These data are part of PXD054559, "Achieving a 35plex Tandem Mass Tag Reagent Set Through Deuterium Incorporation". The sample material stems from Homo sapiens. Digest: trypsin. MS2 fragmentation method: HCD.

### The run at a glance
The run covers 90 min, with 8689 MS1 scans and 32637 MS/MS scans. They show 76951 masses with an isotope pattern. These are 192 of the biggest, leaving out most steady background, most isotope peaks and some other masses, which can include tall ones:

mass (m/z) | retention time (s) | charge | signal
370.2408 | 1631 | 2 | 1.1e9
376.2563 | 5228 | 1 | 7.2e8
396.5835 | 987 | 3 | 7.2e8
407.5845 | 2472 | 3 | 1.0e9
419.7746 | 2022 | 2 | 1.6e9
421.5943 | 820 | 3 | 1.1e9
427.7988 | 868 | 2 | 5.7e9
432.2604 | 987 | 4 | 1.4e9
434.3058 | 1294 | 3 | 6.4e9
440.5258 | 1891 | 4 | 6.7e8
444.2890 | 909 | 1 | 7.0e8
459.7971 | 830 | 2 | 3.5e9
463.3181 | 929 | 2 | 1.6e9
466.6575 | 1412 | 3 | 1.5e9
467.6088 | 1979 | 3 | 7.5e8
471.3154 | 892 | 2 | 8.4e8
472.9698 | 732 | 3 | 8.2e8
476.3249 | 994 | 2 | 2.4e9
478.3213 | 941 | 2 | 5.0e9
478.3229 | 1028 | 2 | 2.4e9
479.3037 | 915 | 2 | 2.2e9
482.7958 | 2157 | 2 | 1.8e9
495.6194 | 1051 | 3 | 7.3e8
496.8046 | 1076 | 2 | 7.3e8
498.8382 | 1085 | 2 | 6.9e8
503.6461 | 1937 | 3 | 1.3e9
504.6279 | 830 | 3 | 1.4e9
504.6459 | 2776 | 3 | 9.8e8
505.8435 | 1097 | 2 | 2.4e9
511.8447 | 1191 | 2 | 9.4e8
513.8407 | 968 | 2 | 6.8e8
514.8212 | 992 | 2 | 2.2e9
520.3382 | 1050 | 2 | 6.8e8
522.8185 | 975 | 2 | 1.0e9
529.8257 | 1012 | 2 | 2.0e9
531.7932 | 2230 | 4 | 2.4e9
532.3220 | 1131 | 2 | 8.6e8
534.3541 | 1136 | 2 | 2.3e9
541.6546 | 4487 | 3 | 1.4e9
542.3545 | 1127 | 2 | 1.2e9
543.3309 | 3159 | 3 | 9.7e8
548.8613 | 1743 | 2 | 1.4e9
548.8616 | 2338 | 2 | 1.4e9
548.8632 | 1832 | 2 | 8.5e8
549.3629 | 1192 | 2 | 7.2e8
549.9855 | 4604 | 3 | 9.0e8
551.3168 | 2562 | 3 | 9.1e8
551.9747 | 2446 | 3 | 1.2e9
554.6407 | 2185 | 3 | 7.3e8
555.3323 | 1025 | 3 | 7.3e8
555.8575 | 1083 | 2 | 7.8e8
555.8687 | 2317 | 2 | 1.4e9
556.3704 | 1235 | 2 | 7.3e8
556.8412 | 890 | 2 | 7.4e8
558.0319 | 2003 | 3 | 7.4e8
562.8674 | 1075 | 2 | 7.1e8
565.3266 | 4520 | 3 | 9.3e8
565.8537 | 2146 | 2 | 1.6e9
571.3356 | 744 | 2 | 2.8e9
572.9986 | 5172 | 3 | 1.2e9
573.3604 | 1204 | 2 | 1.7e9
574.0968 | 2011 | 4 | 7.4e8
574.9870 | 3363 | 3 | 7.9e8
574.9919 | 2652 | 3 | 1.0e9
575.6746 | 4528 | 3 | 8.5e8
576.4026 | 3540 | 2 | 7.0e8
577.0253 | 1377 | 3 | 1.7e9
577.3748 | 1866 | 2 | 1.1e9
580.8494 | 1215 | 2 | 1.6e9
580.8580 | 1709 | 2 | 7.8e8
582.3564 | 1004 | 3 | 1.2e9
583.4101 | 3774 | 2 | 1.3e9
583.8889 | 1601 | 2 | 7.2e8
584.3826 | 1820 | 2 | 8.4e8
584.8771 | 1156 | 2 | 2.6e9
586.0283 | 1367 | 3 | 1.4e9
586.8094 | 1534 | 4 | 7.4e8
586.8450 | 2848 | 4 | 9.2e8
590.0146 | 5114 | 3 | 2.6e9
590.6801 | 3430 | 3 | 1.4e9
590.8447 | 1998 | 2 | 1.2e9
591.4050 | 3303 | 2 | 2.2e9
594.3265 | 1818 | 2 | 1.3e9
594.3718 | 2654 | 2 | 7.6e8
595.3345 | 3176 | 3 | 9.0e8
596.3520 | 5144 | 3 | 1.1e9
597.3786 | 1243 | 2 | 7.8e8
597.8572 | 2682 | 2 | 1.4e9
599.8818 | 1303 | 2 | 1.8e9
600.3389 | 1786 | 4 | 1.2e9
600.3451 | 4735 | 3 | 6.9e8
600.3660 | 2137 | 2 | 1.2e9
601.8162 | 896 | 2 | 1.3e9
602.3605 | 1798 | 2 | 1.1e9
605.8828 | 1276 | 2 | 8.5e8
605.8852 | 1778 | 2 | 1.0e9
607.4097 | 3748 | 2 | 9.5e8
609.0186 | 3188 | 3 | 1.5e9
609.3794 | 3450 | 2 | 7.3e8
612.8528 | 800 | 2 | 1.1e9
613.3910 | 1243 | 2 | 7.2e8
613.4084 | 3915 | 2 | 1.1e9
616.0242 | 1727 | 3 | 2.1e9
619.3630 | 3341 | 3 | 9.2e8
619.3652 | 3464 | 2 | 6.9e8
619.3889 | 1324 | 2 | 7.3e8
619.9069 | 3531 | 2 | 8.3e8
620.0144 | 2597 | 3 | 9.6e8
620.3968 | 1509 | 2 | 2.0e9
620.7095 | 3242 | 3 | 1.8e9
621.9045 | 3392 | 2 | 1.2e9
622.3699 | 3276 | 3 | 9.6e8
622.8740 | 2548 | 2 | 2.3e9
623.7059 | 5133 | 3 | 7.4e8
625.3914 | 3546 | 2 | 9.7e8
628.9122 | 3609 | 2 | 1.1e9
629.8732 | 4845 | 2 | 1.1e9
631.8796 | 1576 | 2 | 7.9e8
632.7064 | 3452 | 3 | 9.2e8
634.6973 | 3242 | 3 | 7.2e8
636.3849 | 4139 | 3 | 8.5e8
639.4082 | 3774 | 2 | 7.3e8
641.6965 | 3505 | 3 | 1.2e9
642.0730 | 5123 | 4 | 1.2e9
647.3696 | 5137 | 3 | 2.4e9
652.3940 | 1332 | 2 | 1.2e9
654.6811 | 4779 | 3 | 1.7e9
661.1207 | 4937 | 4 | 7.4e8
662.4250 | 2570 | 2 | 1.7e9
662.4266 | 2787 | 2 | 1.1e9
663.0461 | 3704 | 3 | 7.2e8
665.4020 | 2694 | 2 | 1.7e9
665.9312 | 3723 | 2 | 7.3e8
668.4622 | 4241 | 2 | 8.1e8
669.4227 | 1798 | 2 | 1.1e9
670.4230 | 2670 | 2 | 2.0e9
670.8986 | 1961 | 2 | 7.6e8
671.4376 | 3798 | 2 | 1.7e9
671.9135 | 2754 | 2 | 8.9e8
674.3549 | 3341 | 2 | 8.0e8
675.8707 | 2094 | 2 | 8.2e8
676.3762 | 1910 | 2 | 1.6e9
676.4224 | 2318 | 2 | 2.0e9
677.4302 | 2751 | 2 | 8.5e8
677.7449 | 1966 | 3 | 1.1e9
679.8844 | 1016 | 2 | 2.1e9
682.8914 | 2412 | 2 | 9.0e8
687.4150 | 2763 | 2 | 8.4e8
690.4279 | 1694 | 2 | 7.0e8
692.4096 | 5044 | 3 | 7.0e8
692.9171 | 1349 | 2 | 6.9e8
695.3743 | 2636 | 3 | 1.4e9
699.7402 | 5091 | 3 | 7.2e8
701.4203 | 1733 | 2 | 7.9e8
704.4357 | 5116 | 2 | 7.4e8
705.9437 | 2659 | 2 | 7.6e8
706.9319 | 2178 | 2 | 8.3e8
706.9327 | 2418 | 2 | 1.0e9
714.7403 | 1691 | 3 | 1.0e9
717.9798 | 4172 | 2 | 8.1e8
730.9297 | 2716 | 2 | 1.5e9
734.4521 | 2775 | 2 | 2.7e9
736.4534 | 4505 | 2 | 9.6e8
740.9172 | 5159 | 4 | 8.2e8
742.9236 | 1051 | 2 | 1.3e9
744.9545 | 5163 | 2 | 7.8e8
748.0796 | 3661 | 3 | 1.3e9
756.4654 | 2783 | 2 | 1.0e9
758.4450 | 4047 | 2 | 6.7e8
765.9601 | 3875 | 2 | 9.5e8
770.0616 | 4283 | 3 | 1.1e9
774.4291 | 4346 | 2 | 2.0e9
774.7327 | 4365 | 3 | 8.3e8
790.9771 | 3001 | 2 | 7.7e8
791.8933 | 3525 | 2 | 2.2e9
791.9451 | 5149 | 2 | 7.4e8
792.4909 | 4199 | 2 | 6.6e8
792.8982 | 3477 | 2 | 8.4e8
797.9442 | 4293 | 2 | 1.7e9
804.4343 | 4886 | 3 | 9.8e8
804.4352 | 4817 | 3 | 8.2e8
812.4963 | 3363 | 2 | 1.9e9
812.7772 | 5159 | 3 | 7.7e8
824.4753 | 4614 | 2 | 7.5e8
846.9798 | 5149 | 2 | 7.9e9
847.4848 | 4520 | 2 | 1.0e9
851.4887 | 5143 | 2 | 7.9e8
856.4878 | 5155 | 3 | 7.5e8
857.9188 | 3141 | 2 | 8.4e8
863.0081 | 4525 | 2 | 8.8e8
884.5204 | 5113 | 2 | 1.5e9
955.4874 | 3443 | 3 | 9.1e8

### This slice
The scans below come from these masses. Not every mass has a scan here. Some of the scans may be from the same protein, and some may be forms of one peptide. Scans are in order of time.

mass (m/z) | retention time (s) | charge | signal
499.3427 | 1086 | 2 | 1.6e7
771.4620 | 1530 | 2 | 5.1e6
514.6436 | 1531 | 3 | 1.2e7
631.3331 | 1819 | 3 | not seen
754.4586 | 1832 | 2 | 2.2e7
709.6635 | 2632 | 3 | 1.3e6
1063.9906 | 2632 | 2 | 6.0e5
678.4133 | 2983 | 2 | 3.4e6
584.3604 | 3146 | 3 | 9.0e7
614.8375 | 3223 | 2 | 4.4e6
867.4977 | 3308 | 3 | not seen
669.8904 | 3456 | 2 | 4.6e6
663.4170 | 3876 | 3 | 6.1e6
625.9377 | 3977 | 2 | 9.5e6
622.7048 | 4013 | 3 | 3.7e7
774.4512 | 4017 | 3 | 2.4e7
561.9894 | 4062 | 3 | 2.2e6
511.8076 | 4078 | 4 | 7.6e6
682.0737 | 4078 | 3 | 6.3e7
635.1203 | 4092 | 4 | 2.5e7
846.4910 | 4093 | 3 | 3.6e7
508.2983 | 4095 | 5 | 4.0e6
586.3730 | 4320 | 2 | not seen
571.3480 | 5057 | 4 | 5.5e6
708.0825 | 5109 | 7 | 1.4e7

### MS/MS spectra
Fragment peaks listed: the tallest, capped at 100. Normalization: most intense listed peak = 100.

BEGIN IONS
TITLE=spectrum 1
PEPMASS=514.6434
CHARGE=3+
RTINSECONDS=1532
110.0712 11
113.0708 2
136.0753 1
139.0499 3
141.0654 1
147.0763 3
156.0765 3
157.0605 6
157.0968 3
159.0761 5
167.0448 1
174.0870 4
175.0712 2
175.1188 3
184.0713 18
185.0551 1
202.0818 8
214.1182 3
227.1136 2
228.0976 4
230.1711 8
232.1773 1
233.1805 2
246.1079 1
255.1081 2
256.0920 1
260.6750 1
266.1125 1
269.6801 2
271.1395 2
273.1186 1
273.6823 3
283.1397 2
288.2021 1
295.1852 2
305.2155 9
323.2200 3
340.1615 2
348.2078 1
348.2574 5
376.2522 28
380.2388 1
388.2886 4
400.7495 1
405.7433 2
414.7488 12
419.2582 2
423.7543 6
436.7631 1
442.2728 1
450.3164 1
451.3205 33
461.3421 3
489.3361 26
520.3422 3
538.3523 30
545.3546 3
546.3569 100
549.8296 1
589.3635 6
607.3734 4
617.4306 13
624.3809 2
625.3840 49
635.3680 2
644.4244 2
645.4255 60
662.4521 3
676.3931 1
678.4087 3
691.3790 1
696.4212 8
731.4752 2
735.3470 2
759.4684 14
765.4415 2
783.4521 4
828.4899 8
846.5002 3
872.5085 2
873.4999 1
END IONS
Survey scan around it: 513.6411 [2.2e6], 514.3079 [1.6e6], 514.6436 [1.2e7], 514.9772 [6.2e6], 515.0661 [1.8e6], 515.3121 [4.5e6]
Peak identities: y1 (451.3205), y4 (696.4212), y5 (783.4521), b1 (419.2582), b3 (645.4255), b4 (759.4684), b5 (846.5002), y4-H2O (678.4087), y5-H2O (765.4415), b5-H2O (828.4899), a3 (617.4306), a4 (731.4752), internal STG-H2O (228.0976), internal STG (246.1079), intact tag (305.2155)
Likeliest peptide: (+304.21)-NLLNSSTGK(+304.21), 98%
Protein: Lysine-specific demethylase 3A (KDM3A, Q9Y4C1)

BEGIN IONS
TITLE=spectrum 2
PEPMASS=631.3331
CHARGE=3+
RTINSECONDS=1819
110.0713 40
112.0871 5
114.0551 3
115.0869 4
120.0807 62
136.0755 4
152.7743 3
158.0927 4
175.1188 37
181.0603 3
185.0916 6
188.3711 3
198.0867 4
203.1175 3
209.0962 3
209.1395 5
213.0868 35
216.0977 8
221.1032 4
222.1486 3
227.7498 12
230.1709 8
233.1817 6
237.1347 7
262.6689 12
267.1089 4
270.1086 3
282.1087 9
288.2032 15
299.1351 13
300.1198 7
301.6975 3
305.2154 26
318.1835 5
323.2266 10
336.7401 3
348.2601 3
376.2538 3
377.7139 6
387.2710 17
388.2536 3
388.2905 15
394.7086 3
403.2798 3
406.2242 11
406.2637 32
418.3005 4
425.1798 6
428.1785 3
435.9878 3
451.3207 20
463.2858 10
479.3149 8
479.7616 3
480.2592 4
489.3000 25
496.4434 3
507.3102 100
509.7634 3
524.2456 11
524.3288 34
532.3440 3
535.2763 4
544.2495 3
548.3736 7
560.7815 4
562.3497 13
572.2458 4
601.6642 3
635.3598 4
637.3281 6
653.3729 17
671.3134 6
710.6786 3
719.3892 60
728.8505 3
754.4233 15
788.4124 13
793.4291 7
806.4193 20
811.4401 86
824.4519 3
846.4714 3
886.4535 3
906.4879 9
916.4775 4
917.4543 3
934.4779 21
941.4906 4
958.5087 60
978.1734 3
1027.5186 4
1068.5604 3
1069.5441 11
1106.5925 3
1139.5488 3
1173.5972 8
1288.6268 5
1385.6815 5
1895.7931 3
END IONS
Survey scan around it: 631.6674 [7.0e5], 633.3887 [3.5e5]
Peak identities: y1 (175.1188), y2 (288.2032), y3 (387.2710), y4 (524.3288), y4²⁺ (262.6689), y5 (653.3729), y6 (754.4233), y6²⁺ (377.7139), y7 (811.4401), y7²⁺ (406.2242), y8 (958.5087), y8²⁺ (479.7616), y10 (1173.5972), y11 (1288.6268), y12 (1385.6815), b1 (406.2637), b2 (507.3102), b4 (719.3892), b5 (806.4193), b6 (934.4779), y1-NH3 (158.0927), y5-H2O (635.3598), y5-H2O²⁺ (318.1835), y7-H2O (793.4291), y8-NH3 (941.4906), y9-H2O (1068.5604), y9-NH3 (1069.5441), y9-NH3²⁺ (535.2763), b2-H2O (489.3000), b5-H2O (788.4124), b6-H2O (916.4775), b6-NH3 (917.4543), a2 (479.3149), a6 (906.4879), internal PD-CO (185.0916), internal SQ-H2O (198.0867), internal HV-CO (209.1395), internal PD (213.0868), internal SQ (216.0977), internal HV (237.1347), internal EH (267.1089), internal PDS-H2O (282.1087), internal PDS (300.1198), internal GTEH (425.1798), internal PDSQ (428.1785), imm H (110.0713), imm R-NH3 (112.0871), imm F (120.0807), intact tag (305.2154)
Likeliest peptide: (+304.21)-TTPDSQFGTEHVLR, 99%
Protein: Extended synaptotagmin-1 (ESYT1, Q9BSJ8)

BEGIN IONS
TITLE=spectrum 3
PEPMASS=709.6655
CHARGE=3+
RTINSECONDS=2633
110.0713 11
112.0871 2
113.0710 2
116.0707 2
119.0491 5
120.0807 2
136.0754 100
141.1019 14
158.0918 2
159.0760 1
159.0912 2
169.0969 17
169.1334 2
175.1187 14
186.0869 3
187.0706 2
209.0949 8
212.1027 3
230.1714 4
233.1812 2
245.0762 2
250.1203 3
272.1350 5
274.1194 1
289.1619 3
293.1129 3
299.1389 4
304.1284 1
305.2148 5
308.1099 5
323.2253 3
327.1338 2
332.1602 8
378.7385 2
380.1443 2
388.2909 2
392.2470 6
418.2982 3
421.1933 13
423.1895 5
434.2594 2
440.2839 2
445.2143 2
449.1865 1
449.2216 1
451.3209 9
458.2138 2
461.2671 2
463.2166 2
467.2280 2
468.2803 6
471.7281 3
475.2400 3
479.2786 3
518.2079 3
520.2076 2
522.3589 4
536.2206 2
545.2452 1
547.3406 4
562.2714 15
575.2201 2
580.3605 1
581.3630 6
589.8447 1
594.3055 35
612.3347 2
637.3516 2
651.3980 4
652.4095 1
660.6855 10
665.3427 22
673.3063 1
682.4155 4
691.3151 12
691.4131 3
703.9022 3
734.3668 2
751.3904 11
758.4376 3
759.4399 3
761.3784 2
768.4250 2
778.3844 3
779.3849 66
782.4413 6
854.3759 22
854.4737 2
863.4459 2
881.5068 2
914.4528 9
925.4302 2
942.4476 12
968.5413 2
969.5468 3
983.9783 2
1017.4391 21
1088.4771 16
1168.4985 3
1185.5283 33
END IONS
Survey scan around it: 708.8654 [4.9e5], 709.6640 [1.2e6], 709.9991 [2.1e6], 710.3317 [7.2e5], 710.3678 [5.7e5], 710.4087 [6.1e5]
Peak identities: y1 (175.1187), y2 (289.1619), y3 (475.2400), y4 (562.2714), y5 (691.3151), y6 (854.3759), y7 (1017.4391), y8 (1088.4771), y9 (1185.5283), b1 (392.2470), b2 (479.2786), b3 (594.3055), b4 (665.3427), b5 (779.3849), b6 (942.4476), y1-NH3 (158.0918), y2-NH3 (272.1350), y3-NH3 (458.2138), y4-NH3 (545.2452), y5-H2O (673.3063), y9-NH3 (1168.4985), b2-H2O (461.2671), b5-H2O (761.3784), a4 (637.3516), a5 (751.3904), a6 (914.4528), internal PA-CO (141.1019), internal DA-CO (159.0760), internal PA (169.0969), internal AN (186.0869), internal DA (187.0706), internal SW (274.1194), internal YE (293.1129), internal YY-CO (299.1389), internal YY (327.1338), internal YPA (332.1602), internal YES (380.1443), imm R-NH3 (112.0871), imm Y (136.0754), imm W (159.0912), intact tag (305.2148)
Likeliest peptide: (+304.21)-SSDANYPAYYESWNR, 99%
Protein: Histone-lysine N-methyltransferase SETD1A (SETD1A, O15047)

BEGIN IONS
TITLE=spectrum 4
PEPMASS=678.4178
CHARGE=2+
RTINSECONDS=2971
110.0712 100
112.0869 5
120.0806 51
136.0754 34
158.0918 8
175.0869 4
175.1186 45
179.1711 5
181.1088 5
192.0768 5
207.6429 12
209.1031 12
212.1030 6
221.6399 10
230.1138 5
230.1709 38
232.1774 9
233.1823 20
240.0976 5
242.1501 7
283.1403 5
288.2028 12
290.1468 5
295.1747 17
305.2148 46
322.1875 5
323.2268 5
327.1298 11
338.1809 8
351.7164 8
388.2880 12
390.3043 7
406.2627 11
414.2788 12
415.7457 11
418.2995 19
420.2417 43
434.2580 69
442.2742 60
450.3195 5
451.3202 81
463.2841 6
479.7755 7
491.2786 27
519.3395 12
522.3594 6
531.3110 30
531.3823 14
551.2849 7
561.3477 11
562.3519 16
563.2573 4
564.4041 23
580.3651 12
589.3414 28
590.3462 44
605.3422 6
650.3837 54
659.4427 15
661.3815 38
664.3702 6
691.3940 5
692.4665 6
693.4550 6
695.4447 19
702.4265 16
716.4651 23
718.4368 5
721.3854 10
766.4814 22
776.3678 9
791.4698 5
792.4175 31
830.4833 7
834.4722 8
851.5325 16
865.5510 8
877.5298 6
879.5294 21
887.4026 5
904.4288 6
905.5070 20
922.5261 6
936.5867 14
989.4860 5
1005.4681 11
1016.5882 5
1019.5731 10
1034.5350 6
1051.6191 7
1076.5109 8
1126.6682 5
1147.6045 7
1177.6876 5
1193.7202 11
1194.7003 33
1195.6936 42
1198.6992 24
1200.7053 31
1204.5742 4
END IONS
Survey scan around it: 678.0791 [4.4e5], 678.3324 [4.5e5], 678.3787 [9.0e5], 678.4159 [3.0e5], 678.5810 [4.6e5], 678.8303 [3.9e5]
Peak identities: y1 (451.3202), y2 (564.4041), y3 (695.4447), y4 (766.4814), y5 (865.5510), y6 (936.5867), b1 (420.2417), b2 (491.2786), b3 (590.3462), b4 (661.3815), b5 (792.4175), b6 (905.5070), a2 (463.2841), a3 (562.3519), internal AVA (242.1501), intact tag (305.2148)
Likeliest peptide: (+304.21)-DAVAMLK(+304.21), 99%
Protein: Lysine-specific demethylase 3A (KDM3A, Q9Y4C1)
Likely co-fragmented peptide: (+304.21)-LLQGYHPNDIEK(+304.21) (3+, m/z 679.06): b2 (531.3823), y2 (580.3651), b3 (659.4427), b4 (716.4651), b5 (879.5294), b6 (1016.5882), y6 (1019.5731)

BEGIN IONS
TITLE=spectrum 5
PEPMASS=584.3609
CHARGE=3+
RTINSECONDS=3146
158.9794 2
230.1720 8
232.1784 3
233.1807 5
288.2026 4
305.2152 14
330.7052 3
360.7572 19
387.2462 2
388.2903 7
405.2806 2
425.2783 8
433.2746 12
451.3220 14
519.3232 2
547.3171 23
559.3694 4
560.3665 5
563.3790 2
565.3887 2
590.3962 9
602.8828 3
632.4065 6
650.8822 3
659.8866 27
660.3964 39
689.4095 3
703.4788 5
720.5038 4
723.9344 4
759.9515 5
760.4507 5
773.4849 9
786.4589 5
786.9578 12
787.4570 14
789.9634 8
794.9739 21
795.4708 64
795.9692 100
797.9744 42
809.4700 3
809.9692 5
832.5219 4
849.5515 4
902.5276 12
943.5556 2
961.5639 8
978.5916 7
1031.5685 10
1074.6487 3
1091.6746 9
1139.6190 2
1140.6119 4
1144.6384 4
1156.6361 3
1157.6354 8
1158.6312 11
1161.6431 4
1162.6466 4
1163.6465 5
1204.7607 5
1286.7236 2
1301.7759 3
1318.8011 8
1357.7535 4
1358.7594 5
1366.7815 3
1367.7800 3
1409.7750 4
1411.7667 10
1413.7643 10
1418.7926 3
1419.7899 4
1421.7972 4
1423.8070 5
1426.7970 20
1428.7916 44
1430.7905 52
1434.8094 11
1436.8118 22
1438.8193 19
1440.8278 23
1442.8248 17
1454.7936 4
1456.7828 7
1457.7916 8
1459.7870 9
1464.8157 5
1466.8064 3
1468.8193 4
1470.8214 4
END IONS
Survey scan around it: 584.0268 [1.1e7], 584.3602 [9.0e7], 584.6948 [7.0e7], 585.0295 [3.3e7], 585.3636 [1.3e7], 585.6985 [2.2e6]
Peak identities: y1 (451.3220), y3 (720.5038), y3²⁺ (360.7572), y4 (849.5515), y4²⁺ (425.2783), y5 (978.5916), y6 (1091.6746), y7 (1204.7607), y7²⁺ (602.8828), y8 (1318.8011), b1 (433.2746), b2 (547.3171), b3 (660.3964), b4 (773.4849), b5 (902.5276), b6 (1031.5685), b8²⁺ (650.8822), y2-NH3 (590.3962), y3-NH3 (703.4788), y4-NH3 (832.5219), y5-NH3 (961.5639), y6-NH3 (1074.6487), y8-NH3 (1301.7759), a1 (405.2806), a2 (519.3232), a3 (632.4065), intact tag (305.2152)
Likeliest peptide: (+304.21)-QNLIEELRK(+304.21), 99%
Protein: mRNA turnover protein 4 homolog (MRTO4, Q9UKD2)

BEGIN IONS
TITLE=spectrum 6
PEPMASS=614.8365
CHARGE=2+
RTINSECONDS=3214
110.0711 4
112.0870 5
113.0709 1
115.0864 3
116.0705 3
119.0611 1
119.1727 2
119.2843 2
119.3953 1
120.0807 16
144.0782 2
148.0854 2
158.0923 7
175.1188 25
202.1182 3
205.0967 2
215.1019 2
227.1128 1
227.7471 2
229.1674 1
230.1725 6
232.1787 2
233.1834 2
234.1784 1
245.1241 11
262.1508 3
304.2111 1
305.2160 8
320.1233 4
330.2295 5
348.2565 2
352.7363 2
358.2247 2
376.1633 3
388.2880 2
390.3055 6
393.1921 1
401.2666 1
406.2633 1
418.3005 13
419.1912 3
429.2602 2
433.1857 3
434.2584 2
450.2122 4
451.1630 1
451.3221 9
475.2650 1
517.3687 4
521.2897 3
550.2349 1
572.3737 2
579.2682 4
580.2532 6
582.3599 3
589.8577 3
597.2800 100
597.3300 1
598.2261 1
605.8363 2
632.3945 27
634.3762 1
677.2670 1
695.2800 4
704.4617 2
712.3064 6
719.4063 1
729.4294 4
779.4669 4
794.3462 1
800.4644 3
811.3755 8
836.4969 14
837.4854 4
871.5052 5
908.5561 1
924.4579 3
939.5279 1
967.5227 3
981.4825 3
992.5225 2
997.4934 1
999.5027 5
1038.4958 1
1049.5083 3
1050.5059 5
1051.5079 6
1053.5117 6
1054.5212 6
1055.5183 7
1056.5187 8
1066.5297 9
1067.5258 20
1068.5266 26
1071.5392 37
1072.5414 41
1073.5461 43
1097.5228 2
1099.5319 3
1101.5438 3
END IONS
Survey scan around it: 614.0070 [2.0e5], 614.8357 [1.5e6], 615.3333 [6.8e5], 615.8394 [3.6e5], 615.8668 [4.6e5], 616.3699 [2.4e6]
Peak identities: y1 (175.1188), y2 (262.1508), y3 (393.1921), y4 (450.2122), y5 (597.2800), y6 (712.3064), y7 (811.3755), b1 (418.3005), b2 (517.3687), b3 (632.3945), b4 (779.4669), b6 (967.5227), y1-NH3 (158.0923), y2-NH3 (245.1241), y3-NH3 (376.1633), y4-NH3 (433.1857), y5-H2O (579.2682), y5-NH3 (580.2532), y6-NH3 (695.2800), y7-NH3 (794.3462), a1 (390.3055), a6 (939.5279), precursor-H2O²⁺ (605.8363), internal FG (205.0967), internal VD (215.1019), internal DFG (320.1233), internal VDFG (419.1912), internal DFGM (451.1630), imm R-NH3 (112.0870), imm F (120.0807), intact tag (305.2160)
Likeliest peptide: (+304.21)-IVDFGMSR, 99%
Protein: Serine/threonine-protein kinase 17B (STK17B, O94768)

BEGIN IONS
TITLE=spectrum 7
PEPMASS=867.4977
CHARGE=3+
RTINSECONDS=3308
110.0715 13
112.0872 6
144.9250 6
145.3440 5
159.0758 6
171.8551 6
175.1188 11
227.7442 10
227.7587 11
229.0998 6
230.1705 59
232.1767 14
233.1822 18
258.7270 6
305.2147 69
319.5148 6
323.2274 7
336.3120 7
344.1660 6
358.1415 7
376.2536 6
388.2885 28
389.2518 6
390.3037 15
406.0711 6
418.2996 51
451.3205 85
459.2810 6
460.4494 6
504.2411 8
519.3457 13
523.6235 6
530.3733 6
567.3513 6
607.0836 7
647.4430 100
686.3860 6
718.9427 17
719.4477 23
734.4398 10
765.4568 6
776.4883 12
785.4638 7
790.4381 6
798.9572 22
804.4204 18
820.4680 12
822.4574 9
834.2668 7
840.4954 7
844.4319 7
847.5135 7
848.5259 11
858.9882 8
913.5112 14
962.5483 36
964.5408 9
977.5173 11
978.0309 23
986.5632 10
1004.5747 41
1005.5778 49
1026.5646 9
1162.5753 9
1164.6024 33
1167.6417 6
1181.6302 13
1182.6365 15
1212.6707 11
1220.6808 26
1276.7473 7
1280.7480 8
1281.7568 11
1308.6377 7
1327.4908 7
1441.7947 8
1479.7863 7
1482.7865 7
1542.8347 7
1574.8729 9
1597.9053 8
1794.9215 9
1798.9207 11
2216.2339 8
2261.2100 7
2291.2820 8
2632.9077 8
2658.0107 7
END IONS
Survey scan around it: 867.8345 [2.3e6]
Peak identities: y1 (451.3205), y3 (647.4430), y4 (776.4883), y6 (1004.5747), y7²⁺ (718.9427), b1 (418.2996), b2 (519.3457), b4 (734.4398), b5 (847.5135), b6 (962.5483), b8 (1164.6024), b9²⁺ (798.9572), b12²⁺ (977.5173), y6-H2O (986.5632), b9-NH3²⁺ (790.4381), a1 (390.3037), internal PME (358.1415), intact tag (305.2147), y7²⁺ 13C (719.4477), y6 13C (1005.5778)
Likeliest peptide: (+304.21)-LTQSLDSDK(+304.21)PMEPVK(+304.21), 99%
Protein: Ras-associated and pleckstrin homology domains-containing protein 1 (RAPH1, Q70E73)

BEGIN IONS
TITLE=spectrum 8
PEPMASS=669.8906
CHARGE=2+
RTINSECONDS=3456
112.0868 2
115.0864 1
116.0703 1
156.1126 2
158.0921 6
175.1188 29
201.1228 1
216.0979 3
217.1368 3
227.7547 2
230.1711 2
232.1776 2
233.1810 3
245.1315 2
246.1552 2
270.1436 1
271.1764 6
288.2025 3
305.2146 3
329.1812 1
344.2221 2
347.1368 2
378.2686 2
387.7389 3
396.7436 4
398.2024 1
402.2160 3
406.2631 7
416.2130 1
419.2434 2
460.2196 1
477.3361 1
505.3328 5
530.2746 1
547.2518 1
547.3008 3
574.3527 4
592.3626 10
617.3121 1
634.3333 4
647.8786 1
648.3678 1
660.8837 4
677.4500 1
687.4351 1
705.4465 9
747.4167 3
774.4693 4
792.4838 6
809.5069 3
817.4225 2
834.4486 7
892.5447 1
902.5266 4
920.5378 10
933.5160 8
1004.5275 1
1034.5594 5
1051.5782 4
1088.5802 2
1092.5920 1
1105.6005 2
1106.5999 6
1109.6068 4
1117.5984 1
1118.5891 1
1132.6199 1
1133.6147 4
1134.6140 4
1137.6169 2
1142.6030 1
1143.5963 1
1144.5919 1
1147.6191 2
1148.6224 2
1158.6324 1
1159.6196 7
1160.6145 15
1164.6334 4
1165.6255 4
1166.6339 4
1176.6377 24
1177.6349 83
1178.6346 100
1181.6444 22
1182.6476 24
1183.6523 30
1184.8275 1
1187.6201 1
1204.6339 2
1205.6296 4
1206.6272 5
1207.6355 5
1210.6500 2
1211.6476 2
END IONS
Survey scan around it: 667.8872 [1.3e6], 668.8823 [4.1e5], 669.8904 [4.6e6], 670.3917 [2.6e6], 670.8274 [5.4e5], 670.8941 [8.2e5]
Peak identities: y1 (175.1188), y2 (288.2025), y3 (419.2434), y4 (547.3008), y5 (634.3333), y6 (747.4167), y7 (834.4486), y8 (933.5160), b1 (406.2631), b2 (505.3328), b3 (592.3626), b4 (705.4465), b5 (792.4838), b6 (920.5378), b7 (1051.5782), y1-NH3 (158.0921), y2-NH3 (271.1764), y3-NH3 (402.2160), y4-NH3 (530.2746), y5-NH3 (617.3121), y7-NH3 (817.4225), b3-H2O (574.3527), b4-H2O (687.4351), b5-H2O (774.4693), b6-H2O (902.5266), b7-NH3 (1034.5594), a1 (378.2686), a2 (477.3361), a4 (677.4500), a6 (892.5447), precursor-H2O²⁺ (660.8837), internal LSQ (329.1812), internal SQM (347.1368), internal SLSQ (416.2130), internal LSQM (460.2196), imm R-NH3 (112.0868), intact tag (305.2146)
Likeliest peptide: (+304.21)-TVSLSQMLR, 99%
Protein: Protein NOXP20 (FAM114A1, Q8IWE2)

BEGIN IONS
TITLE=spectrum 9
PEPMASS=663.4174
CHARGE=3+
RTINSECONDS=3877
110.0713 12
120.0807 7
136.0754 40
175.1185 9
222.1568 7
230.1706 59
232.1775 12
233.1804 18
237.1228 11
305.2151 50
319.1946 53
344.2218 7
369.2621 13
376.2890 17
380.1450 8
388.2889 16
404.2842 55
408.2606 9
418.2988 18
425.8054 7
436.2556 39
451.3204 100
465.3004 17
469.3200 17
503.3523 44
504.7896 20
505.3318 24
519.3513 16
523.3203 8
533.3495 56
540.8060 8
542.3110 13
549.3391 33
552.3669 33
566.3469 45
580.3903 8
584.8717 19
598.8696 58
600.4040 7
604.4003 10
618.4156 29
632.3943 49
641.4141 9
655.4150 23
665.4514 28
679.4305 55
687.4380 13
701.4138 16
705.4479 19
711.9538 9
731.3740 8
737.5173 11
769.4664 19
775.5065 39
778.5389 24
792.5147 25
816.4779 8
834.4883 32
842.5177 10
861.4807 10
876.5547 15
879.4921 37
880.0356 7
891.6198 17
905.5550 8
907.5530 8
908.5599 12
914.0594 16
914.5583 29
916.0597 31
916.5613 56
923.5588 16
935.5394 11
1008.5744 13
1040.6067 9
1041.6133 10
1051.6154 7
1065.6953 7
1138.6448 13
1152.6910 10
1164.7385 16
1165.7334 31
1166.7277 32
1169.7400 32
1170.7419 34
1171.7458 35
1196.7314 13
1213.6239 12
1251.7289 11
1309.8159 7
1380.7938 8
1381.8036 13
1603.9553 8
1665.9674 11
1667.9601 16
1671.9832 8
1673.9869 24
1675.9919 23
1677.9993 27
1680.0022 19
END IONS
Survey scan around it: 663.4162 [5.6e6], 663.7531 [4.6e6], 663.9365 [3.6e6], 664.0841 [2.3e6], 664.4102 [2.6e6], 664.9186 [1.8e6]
Peak identities: y1 (451.3204), y2 (566.3469), y3 (679.4305), y4 (792.5147), y5 (923.5588), y6 (1051.6154), y7 (1138.6448), y8 (1251.7289), b1 (737.5173), b1²⁺ (369.2621), b2²⁺ (425.8054), b3²⁺ (469.3200), b4 (1065.6953), b4²⁺ (533.3495), b5 (1196.7314), b5²⁺ (598.8696), b6 (1309.8159), b6²⁺ (655.4150), b7²⁺ (711.9538), b8²⁺ (769.4664), intact tag (305.2151)
Likeliest peptide: (+304.21)-K(+304.21)LSQMILDK(+304.21), 99%
Protein: 26S proteasome non-ATPase regulatory subunit 11 (PSMD11, O00231)

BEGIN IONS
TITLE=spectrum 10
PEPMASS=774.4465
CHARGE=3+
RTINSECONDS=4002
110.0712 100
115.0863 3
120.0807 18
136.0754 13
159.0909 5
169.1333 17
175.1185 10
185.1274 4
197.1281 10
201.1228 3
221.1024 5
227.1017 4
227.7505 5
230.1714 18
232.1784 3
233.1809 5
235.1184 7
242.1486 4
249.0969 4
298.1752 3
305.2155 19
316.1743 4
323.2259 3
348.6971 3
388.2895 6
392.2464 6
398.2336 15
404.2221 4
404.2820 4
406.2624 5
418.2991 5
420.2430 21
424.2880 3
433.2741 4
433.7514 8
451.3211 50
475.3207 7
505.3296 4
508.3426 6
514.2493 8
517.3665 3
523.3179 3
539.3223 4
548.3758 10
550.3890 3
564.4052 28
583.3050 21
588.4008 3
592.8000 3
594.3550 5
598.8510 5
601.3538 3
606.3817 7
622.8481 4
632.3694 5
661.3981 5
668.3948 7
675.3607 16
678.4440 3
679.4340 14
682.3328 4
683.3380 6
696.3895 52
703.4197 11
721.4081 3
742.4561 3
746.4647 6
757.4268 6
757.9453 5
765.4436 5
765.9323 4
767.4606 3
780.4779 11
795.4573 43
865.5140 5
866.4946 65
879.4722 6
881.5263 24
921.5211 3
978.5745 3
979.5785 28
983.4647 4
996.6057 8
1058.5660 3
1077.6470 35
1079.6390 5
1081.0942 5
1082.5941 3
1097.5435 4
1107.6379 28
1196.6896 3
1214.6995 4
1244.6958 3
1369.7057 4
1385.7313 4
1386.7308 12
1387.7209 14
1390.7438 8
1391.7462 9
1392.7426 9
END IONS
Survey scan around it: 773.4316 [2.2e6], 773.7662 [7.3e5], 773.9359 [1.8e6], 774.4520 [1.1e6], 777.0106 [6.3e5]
Peak identities: y1 (451.3211), y2 (564.4052), y3 (679.4340), y4 (780.4779), y5 (881.5263), y7 (1077.6470), y7²⁺ (539.3223), y8 (1214.6995), b1 (420.2430), b2 (583.3050), b3 (696.3895), b4 (795.4573), b5 (866.4946), b6 (979.5785), b7 (1107.6379), b8 (1244.6958), b8²⁺ (622.8481), b13²⁺ (879.4722), y8-H2O (1196.6896), y8-H2O²⁺ (598.8510), a1 (392.2464), a3 (668.3948), a4 (767.4606), a7 (1079.6390), internal PV-CO (169.1333), internal AL (185.1274), internal PV (197.1281), internal VT (201.1228), internal HP (235.1184), internal LQ (242.1486), internal PVT (298.1752), internal PVTTD (514.2493), imm H (110.0712), imm Y (136.0754), intact tag (305.2155)
Likeliest peptide: (+304.21)-DYIVALQHPVTTDIK(+304.21), 90%
Protein: Bifunctional UDP-N-acetylglucosamine 2-epimerase/N-acetylmannosamine kinase (GNE, Q9Y223)

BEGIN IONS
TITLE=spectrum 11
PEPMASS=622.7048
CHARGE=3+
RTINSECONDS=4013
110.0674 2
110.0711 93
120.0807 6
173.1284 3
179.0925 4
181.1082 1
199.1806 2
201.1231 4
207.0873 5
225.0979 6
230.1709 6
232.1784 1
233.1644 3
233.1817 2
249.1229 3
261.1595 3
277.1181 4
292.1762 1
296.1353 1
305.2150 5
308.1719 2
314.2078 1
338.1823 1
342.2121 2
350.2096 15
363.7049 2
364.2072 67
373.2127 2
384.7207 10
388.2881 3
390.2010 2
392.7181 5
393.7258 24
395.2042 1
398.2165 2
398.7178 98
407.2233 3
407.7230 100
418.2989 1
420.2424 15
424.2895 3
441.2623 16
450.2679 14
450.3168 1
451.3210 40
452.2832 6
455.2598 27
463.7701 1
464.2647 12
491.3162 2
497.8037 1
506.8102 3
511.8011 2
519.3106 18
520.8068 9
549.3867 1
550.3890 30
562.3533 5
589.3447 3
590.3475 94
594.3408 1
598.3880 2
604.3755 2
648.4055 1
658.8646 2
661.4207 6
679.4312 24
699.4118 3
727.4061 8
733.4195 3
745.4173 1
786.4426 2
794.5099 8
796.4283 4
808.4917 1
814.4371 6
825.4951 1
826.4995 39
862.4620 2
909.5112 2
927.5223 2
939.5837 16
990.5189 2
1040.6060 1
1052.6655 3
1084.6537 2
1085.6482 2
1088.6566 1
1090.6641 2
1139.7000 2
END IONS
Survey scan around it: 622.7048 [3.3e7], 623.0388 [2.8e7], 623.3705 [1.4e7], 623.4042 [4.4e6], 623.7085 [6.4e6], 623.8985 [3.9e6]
Peak identities: y1 (451.3210), y2 (550.3890), y3 (679.4312), y4 (826.4995), y5 (939.5837), y6 (1052.6655), y7 (1139.7000), b1 (420.2424), b2 (519.3106), b3 (590.3475), b4 (727.4061), b4²⁺ (364.2072), b5 (814.4371), b5²⁺ (407.7230), b6 (927.5223), b6²⁺ (464.2647), b7 (1040.6060), b7²⁺ (520.8068), b8²⁺ (594.3408), b9²⁺ (658.8646), y3-H2O (661.4207), y4-H2O (808.4917), b5-H2O (796.4283), b5-H2O²⁺ (398.7178), b6-H2O (909.5112), b6-H2O²⁺ (455.2598), b7-H2O²⁺ (511.8011), a2 (491.3162), a3 (562.3533), a4 (699.4118), a5 (786.4426), internal SI-CO (173.1284), internal SI (201.1231), internal HS-H2O (207.0873), internal HS (225.0979), internal IF-CO (233.1644), internal FE-CO (249.1229), internal IF (261.1595), internal FE (277.1181), internal AHS (296.1353), internal VAH (308.1719), internal SII (314.2078), internal HSI (338.1823), internal IFE (390.2010), internal VAHS (395.2042), imm H (110.0711), imm F (120.0807), intact tag (305.2150)
Likeliest peptide: (+304.21)-DVAHSIIFEVK(+304.21), 99%
Protein: Ubiquitin-like modifier-activating enzyme ATG7 (ATG7, O95352)

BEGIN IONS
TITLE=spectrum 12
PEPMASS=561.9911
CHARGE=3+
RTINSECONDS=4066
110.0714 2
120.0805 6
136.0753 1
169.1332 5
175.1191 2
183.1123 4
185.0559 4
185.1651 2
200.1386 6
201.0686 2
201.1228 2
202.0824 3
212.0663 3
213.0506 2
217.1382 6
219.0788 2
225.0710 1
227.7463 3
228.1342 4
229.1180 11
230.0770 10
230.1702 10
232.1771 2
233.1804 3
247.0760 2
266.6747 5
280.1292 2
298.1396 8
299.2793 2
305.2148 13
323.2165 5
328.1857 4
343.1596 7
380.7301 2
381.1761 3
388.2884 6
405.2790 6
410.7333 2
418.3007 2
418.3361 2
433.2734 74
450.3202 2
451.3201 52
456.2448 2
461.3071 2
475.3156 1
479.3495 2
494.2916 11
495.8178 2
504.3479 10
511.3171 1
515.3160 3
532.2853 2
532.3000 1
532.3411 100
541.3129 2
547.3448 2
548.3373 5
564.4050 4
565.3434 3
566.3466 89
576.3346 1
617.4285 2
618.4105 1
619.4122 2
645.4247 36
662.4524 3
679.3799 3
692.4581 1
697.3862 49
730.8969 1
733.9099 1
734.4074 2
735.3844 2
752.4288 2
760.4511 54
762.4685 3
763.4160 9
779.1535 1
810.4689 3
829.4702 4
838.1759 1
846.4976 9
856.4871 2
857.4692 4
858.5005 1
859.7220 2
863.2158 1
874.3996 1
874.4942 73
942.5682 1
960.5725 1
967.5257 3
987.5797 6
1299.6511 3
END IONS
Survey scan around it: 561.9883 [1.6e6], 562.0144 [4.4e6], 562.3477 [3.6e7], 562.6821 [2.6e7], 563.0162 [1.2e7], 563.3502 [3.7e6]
Peak identities: y1 (451.3201), y2 (566.3466), y3 (697.3862), y4 (810.4689), b1 (433.2734), b2 (532.3411), b3 (645.4247), b4 (760.4511), b5 (874.4942), b6 (987.5797), y2-H2O (548.3373), y3-H2O (679.3799), b2-NH3 (515.3160), b5-H2O (856.4871), b5-NH3 (857.4692), a1 (405.2790), a2 (504.3479), a3 (617.4285), a5 (846.4976), internal NL-CO (200.1386), internal LD-CO (201.1228), internal DN-CO (202.0824), internal MD-CO (219.0788), internal NL (228.1342), internal LD (229.1180), internal DN (230.0770), internal MD (247.0760), internal VLD (328.1857), internal LDN (343.1596), internal LDNL (456.2448), intact tag (305.2148)
Likeliest peptide: (+304.21)-QVLDNLMDK(+304.21), 99%
Protein: Ras-associated and pleckstrin homology domains-containing protein 1 (RAPH1, Q70E73)

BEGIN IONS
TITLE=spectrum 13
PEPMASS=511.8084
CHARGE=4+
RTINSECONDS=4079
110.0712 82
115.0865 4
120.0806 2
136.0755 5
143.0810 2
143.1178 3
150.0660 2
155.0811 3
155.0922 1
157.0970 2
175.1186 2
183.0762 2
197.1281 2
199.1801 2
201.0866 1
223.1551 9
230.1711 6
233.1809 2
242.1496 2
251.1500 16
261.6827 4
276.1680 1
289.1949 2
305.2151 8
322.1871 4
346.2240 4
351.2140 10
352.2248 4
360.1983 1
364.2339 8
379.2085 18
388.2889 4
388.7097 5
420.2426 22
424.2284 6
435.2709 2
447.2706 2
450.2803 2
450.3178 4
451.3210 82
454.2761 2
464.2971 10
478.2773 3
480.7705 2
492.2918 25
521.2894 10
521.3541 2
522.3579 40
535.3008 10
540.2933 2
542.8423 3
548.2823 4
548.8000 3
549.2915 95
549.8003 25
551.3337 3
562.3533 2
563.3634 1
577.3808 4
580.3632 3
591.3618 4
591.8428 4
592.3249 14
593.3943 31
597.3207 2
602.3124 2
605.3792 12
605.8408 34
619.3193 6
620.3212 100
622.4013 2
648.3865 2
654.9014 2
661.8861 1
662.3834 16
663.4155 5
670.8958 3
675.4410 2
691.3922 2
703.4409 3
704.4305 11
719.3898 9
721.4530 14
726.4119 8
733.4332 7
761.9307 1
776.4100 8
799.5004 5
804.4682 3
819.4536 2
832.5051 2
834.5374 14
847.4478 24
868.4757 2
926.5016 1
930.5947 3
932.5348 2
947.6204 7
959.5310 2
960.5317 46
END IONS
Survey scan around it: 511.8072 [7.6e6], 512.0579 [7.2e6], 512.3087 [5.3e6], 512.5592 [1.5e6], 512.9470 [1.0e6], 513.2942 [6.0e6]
Peak identities: y1 (451.3210), y2 (522.3579), y2²⁺ (261.6827), y3 (593.3943), y4 (721.4530), y5 (834.5374), y6 (947.6204), y7²⁺ (542.8423), y10²⁺ (663.4155), b1 (420.2426), b3 (620.3212), b4 (719.3898), b5 (776.4100), b6 (847.4478), b7 (960.5317), b9²⁺ (605.8408), b10²⁺ (662.3834), b11²⁺ (726.4119), b12²⁺ (761.9307), y4-H2O (703.4409), y4-NH3 (704.4305), y6-NH3 (930.5947), y10-NH3²⁺ (654.9014), y13-NH3²⁺ (804.4682), b3-H2O (602.3124), b8-H2O²⁺ (540.2933), a2 (521.2894), a3 (592.3249), a4 (691.3922), a6 (819.4536), a7 (932.5348), internal AA-CO (115.0865), internal AA (143.0810), internal VG (157.0970), internal EA-H2O (183.0762), internal EA (201.0866), internal LH-CO (223.1551), internal IQ (242.1496), internal LH (251.1500), internal ALH (322.1871), internal LHL (364.2339), internal GALH (379.2085), internal ALHL (435.2709), internal HLIQ (492.2918), imm H (110.0712), intact tag (305.2151)
Likeliest peptide: (+304.21)-DEAVGALHLIQAAK(+304.21), 99%
Protein: Bifunctional UDP-N-acetylglucosamine 2-epimerase/N-acetylmannosamine kinase (GNE, Q9Y223)

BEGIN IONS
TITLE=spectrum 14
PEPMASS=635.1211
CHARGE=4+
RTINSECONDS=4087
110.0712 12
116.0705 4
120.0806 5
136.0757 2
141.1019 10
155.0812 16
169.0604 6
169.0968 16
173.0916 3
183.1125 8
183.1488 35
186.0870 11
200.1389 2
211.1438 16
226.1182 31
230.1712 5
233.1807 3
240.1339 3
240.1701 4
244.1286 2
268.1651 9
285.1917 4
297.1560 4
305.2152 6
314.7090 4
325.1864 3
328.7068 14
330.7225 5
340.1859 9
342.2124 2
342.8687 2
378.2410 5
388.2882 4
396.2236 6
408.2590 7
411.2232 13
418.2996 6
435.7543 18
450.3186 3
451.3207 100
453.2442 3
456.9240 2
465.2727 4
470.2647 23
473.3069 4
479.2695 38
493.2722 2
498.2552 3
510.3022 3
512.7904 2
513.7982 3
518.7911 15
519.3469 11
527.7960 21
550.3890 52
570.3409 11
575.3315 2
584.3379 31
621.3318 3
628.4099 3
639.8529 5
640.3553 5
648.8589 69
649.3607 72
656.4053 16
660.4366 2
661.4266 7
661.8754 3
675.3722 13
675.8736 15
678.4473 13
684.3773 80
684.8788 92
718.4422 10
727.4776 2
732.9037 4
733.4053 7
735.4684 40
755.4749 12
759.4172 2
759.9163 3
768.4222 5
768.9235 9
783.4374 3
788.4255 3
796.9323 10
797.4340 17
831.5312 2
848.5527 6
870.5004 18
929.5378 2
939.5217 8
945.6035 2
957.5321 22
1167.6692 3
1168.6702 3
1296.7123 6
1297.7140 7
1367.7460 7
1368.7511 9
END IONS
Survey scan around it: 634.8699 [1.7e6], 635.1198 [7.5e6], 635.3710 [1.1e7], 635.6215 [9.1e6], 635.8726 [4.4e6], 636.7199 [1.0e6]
Peak identities: y1 (451.3207), y2 (550.3890), y3 (678.4473), y4 (735.4684), y5 (848.5527), y6 (945.6035), y6²⁺ (473.3069), b1 (418.2996), b2 (519.3469), b3 (656.4053), b3²⁺ (328.7068), b4 (755.4749), b4²⁺ (378.2410), b5 (870.5004), b5²⁺ (435.7543), b6 (957.5321), b6²⁺ (479.2695), b7²⁺ (527.7960), b8 (1167.6692), b8²⁺ (584.3379), b9 (1296.7123), b9²⁺ (648.8589), b10 (1367.7460), b10²⁺ (684.3773), b11²⁺ (732.9037), b12²⁺ (768.4222), b13²⁺ (796.9323), y3-H2O (660.4366), y3-NH3 (661.4266), y4-NH3 (718.4422), y5-NH3 (831.5312), b6-H2O (939.5217), b6-H2O²⁺ (470.2647), b7-H2O²⁺ (518.7911), b8-H2O²⁺ (575.3315), b9-H2O²⁺ (639.8529), b10-H2O²⁺ (675.3722), b12-H2O²⁺ (759.4172), a3 (628.4099), a4 (727.4776), a6 (929.5378), internal AP-CO (141.1019), internal GP (155.0812), internal AP (169.0968), internal PL-CO (183.1488), internal GQ (186.0870), internal PL (211.1438), internal PAG (226.1182), internal APA (240.1339), internal GPL (268.1651), internal APAG (297.1560), internal GPLG (325.1864), internal PLE (340.1859), internal PLGQ (396.2236), internal PLEA (411.2232), imm H (110.0712), intact tag (305.2152), b9-H2O²⁺ 13C (640.3553), b9²⁺ 13C (649.3607), b10-H2O²⁺ 13C (675.8736), b10²⁺ 13C (684.8788), b12-H2O²⁺ 13C (759.9163), b12²⁺ 13C (768.9235), b13²⁺ 13C (797.4340), b8 13C (1168.6702), b9 13C (1297.7140), b10 13C (1368.7511)
Likeliest peptide: (+304.21)-LTHVDSPLEAPAGPLGQVK(+304.21), 99%
Protein: Extended synaptotagmin-1 (ESYT1, Q9BSJ8)

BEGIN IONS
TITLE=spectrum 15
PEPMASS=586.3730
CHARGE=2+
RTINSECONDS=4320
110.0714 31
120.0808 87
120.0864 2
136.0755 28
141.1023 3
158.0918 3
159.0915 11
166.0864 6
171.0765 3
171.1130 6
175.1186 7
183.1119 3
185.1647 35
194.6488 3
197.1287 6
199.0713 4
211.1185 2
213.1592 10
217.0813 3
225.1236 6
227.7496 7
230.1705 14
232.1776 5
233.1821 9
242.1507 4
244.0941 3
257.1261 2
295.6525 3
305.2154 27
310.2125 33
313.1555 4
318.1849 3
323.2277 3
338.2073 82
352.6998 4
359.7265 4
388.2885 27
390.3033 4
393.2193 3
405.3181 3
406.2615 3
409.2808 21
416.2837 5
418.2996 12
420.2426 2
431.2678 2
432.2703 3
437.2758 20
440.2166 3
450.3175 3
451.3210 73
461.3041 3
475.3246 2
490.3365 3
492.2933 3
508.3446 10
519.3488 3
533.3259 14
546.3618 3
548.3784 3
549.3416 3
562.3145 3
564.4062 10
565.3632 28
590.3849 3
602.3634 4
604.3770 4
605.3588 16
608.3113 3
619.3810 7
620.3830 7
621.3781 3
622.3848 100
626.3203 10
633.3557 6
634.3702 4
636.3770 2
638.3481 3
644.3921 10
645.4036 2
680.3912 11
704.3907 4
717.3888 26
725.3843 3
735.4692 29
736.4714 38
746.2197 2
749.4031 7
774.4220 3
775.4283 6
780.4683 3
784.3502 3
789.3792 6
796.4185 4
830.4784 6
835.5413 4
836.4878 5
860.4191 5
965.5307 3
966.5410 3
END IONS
Peak identities: none
Likeliest peptide: no confident match

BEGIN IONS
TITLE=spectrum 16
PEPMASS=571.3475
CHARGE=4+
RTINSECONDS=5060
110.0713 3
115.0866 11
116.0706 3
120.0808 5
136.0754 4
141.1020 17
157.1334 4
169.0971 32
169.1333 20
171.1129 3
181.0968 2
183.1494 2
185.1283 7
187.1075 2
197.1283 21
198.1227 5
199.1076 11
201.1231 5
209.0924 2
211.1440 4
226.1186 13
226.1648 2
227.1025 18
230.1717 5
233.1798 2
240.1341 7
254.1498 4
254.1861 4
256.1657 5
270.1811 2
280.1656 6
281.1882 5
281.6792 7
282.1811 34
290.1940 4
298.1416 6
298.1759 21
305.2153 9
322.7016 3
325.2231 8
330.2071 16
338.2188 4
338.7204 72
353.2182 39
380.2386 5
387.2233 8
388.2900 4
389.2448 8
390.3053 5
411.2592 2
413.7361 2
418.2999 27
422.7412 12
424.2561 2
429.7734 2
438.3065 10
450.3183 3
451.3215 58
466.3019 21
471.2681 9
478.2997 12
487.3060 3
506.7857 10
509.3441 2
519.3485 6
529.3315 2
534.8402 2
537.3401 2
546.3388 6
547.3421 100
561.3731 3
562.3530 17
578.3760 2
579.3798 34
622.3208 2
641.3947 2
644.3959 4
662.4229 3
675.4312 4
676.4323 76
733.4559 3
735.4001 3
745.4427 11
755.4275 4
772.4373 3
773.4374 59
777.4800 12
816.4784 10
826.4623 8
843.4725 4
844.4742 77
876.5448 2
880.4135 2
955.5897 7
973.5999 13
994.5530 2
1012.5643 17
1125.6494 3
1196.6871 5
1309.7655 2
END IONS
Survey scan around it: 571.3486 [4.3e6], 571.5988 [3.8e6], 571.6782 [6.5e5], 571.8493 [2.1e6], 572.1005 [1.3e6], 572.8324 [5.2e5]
Peak identities: y1 (451.3215), y1²⁺ (226.1648), y2 (579.3798), y2²⁺ (290.1940), y3 (676.4323), y3²⁺ (338.7204), y4 (777.4800), y4²⁺ (389.2448), y5 (876.5448), y6 (973.5999), y6²⁺ (487.3060), b1 (418.2999), b2 (547.3421), b3 (644.3959), b4 (773.4374), b5 (844.4742), b7 (1012.5643), b8 (1125.6494), b9 (1196.6871), b10 (1309.7655), y2-H2O (561.3731), y2-NH3 (562.3530), y2-NH3²⁺ (281.6792), y3-NH3²⁺ (330.2071), y4-H2O²⁺ (380.2386), y5-H2O²⁺ (429.7734), y6-H2O (955.5897), y6-H2O²⁺ (478.2997), y7-H2O²⁺ (534.8402), y10-H2O²⁺ (662.4229), b2-H2O (529.3315), b4-H2O (755.4275), b5-H2O (826.4623), b7-H2O (994.5530), a1 (390.3053), a2 (519.3485), a4 (745.4427), a5 (816.4784), internal AP-CO (141.1020), internal AL-CO (157.1334), internal AP (169.0971), internal PV-CO (169.1333), internal TP-CO (171.1129), internal TP-H2O (181.0968), internal LP-CO (183.1494), internal AL (185.1283), internal PV (197.1283), internal PQ-CO (198.1227), internal TP (199.1076), internal VT (201.1231), internal EP-H2O (209.0924), internal LP (211.1440), internal PQ (226.1186), internal EP (227.1025), internal APA (240.1341), internal ALA (256.1657), internal PVT-H2O (280.1656), internal PAL (282.1811), internal PEA (298.1416), internal PVT (298.1759), internal APAL (353.2182), internal LPVT (411.2592), internal PALAL (466.3019), intact tag (305.2153)
Likeliest peptide: (+304.21)-LEPEAPALALPVTPQK(+304.21), 99%
Protein: RNA polymerase II-associated protein 1 (RPAP1, Q9BWH6)

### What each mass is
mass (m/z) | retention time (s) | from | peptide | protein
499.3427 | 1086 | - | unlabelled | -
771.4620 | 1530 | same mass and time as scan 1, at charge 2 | (+304.21)-NLLNSSTGK(+304.21) | KDM3A
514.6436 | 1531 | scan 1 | (+304.21)-NLLNSSTGK(+304.21) | KDM3A
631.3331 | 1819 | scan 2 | (+304.21)-TTPDSQFGTEHVLR | ESYT1
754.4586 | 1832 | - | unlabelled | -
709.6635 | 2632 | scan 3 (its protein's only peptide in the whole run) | (+304.21)-SSDANYPAYYESWNR | SETD1A (rests on one peptide)
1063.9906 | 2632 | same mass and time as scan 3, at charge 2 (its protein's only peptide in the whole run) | (+304.21)-SSDANYPAYYESWNR | SETD1A (rests on one peptide)
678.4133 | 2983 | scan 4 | (+304.21)-DAVAMLK(+304.21) | KDM3A
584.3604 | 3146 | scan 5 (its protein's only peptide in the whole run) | (+304.21)-QNLIEELRK(+304.21) | MRTO4 (rests on one peptide)
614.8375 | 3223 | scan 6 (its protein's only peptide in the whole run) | (+304.21)-IVDFGMSR | STK17B (rests on one peptide)
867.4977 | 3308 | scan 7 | (+304.21)-LTQSLDSDK(+304.21)PMEPVK(+304.21) | RAPH1
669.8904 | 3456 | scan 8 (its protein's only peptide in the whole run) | (+304.21)-TVSLSQMLR | FAM114A1 (rests on one peptide)
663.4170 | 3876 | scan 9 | (+304.21)-K(+304.21)LSQMILDK(+304.21) | PSMD11
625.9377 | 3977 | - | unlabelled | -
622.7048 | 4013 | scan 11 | (+304.21)-DVAHSIIFEVK(+304.21) | ATG7
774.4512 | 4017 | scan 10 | (+304.21)-DYIVALQHPVTTDIK(+304.21) | GNE
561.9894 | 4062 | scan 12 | (+304.21)-QVLDNLMDK(+304.21) | RAPH1
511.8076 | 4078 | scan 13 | (+304.21)-DEAVGALHLIQAAK(+304.21) | GNE
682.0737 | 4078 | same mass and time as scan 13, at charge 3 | (+304.21)-DEAVGALHLIQAAK(+304.21) | GNE
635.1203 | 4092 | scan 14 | (+304.21)-LTHVDSPLEAPAGPLGQVK(+304.21) | ESYT1
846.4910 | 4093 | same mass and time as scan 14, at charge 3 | (+304.21)-LTHVDSPLEAPAGPLGQVK(+304.21) | ESYT1
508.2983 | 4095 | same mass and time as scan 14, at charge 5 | (+304.21)-LTHVDSPLEAPAGPLGQVK(+304.21) | ESYT1
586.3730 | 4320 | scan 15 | unlabelled | -
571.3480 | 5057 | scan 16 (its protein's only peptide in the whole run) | (+304.21)-LEPEAPALALPVTPQK(+304.21) | RPAP1 (rests on one peptide)
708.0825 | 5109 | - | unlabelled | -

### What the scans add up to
- Scans 1 and 4: 2 peptides of Lysine-specific demethylase 3A (KDM3A, Q9Y4C1). These scans cover residues 887-895 and 1306-1312 of its 1321 residues.
- Scans 2 and 14: 2 peptides of Extended synaptotagmin-1 (ESYT1, Q9BSJ8). These scans cover residues 637-650 and 958-976 of its 1104 residues.
- Scans 7 and 12: 2 peptides of Ras-associated and pleckstrin homology domains-containing protein 1 (RAPH1, Q70E73). These scans cover residues 38-52 and 295-303 of its 1250 residues.
- Scans 10 and 13: 2 peptides of Bifunctional UDP-N-acetylglucosamine 2-epimerase/N-acetylmannosamine kinase (GNE, Q9Y223). These scans cover residues 213-227 and 619-632 of its 722 residues.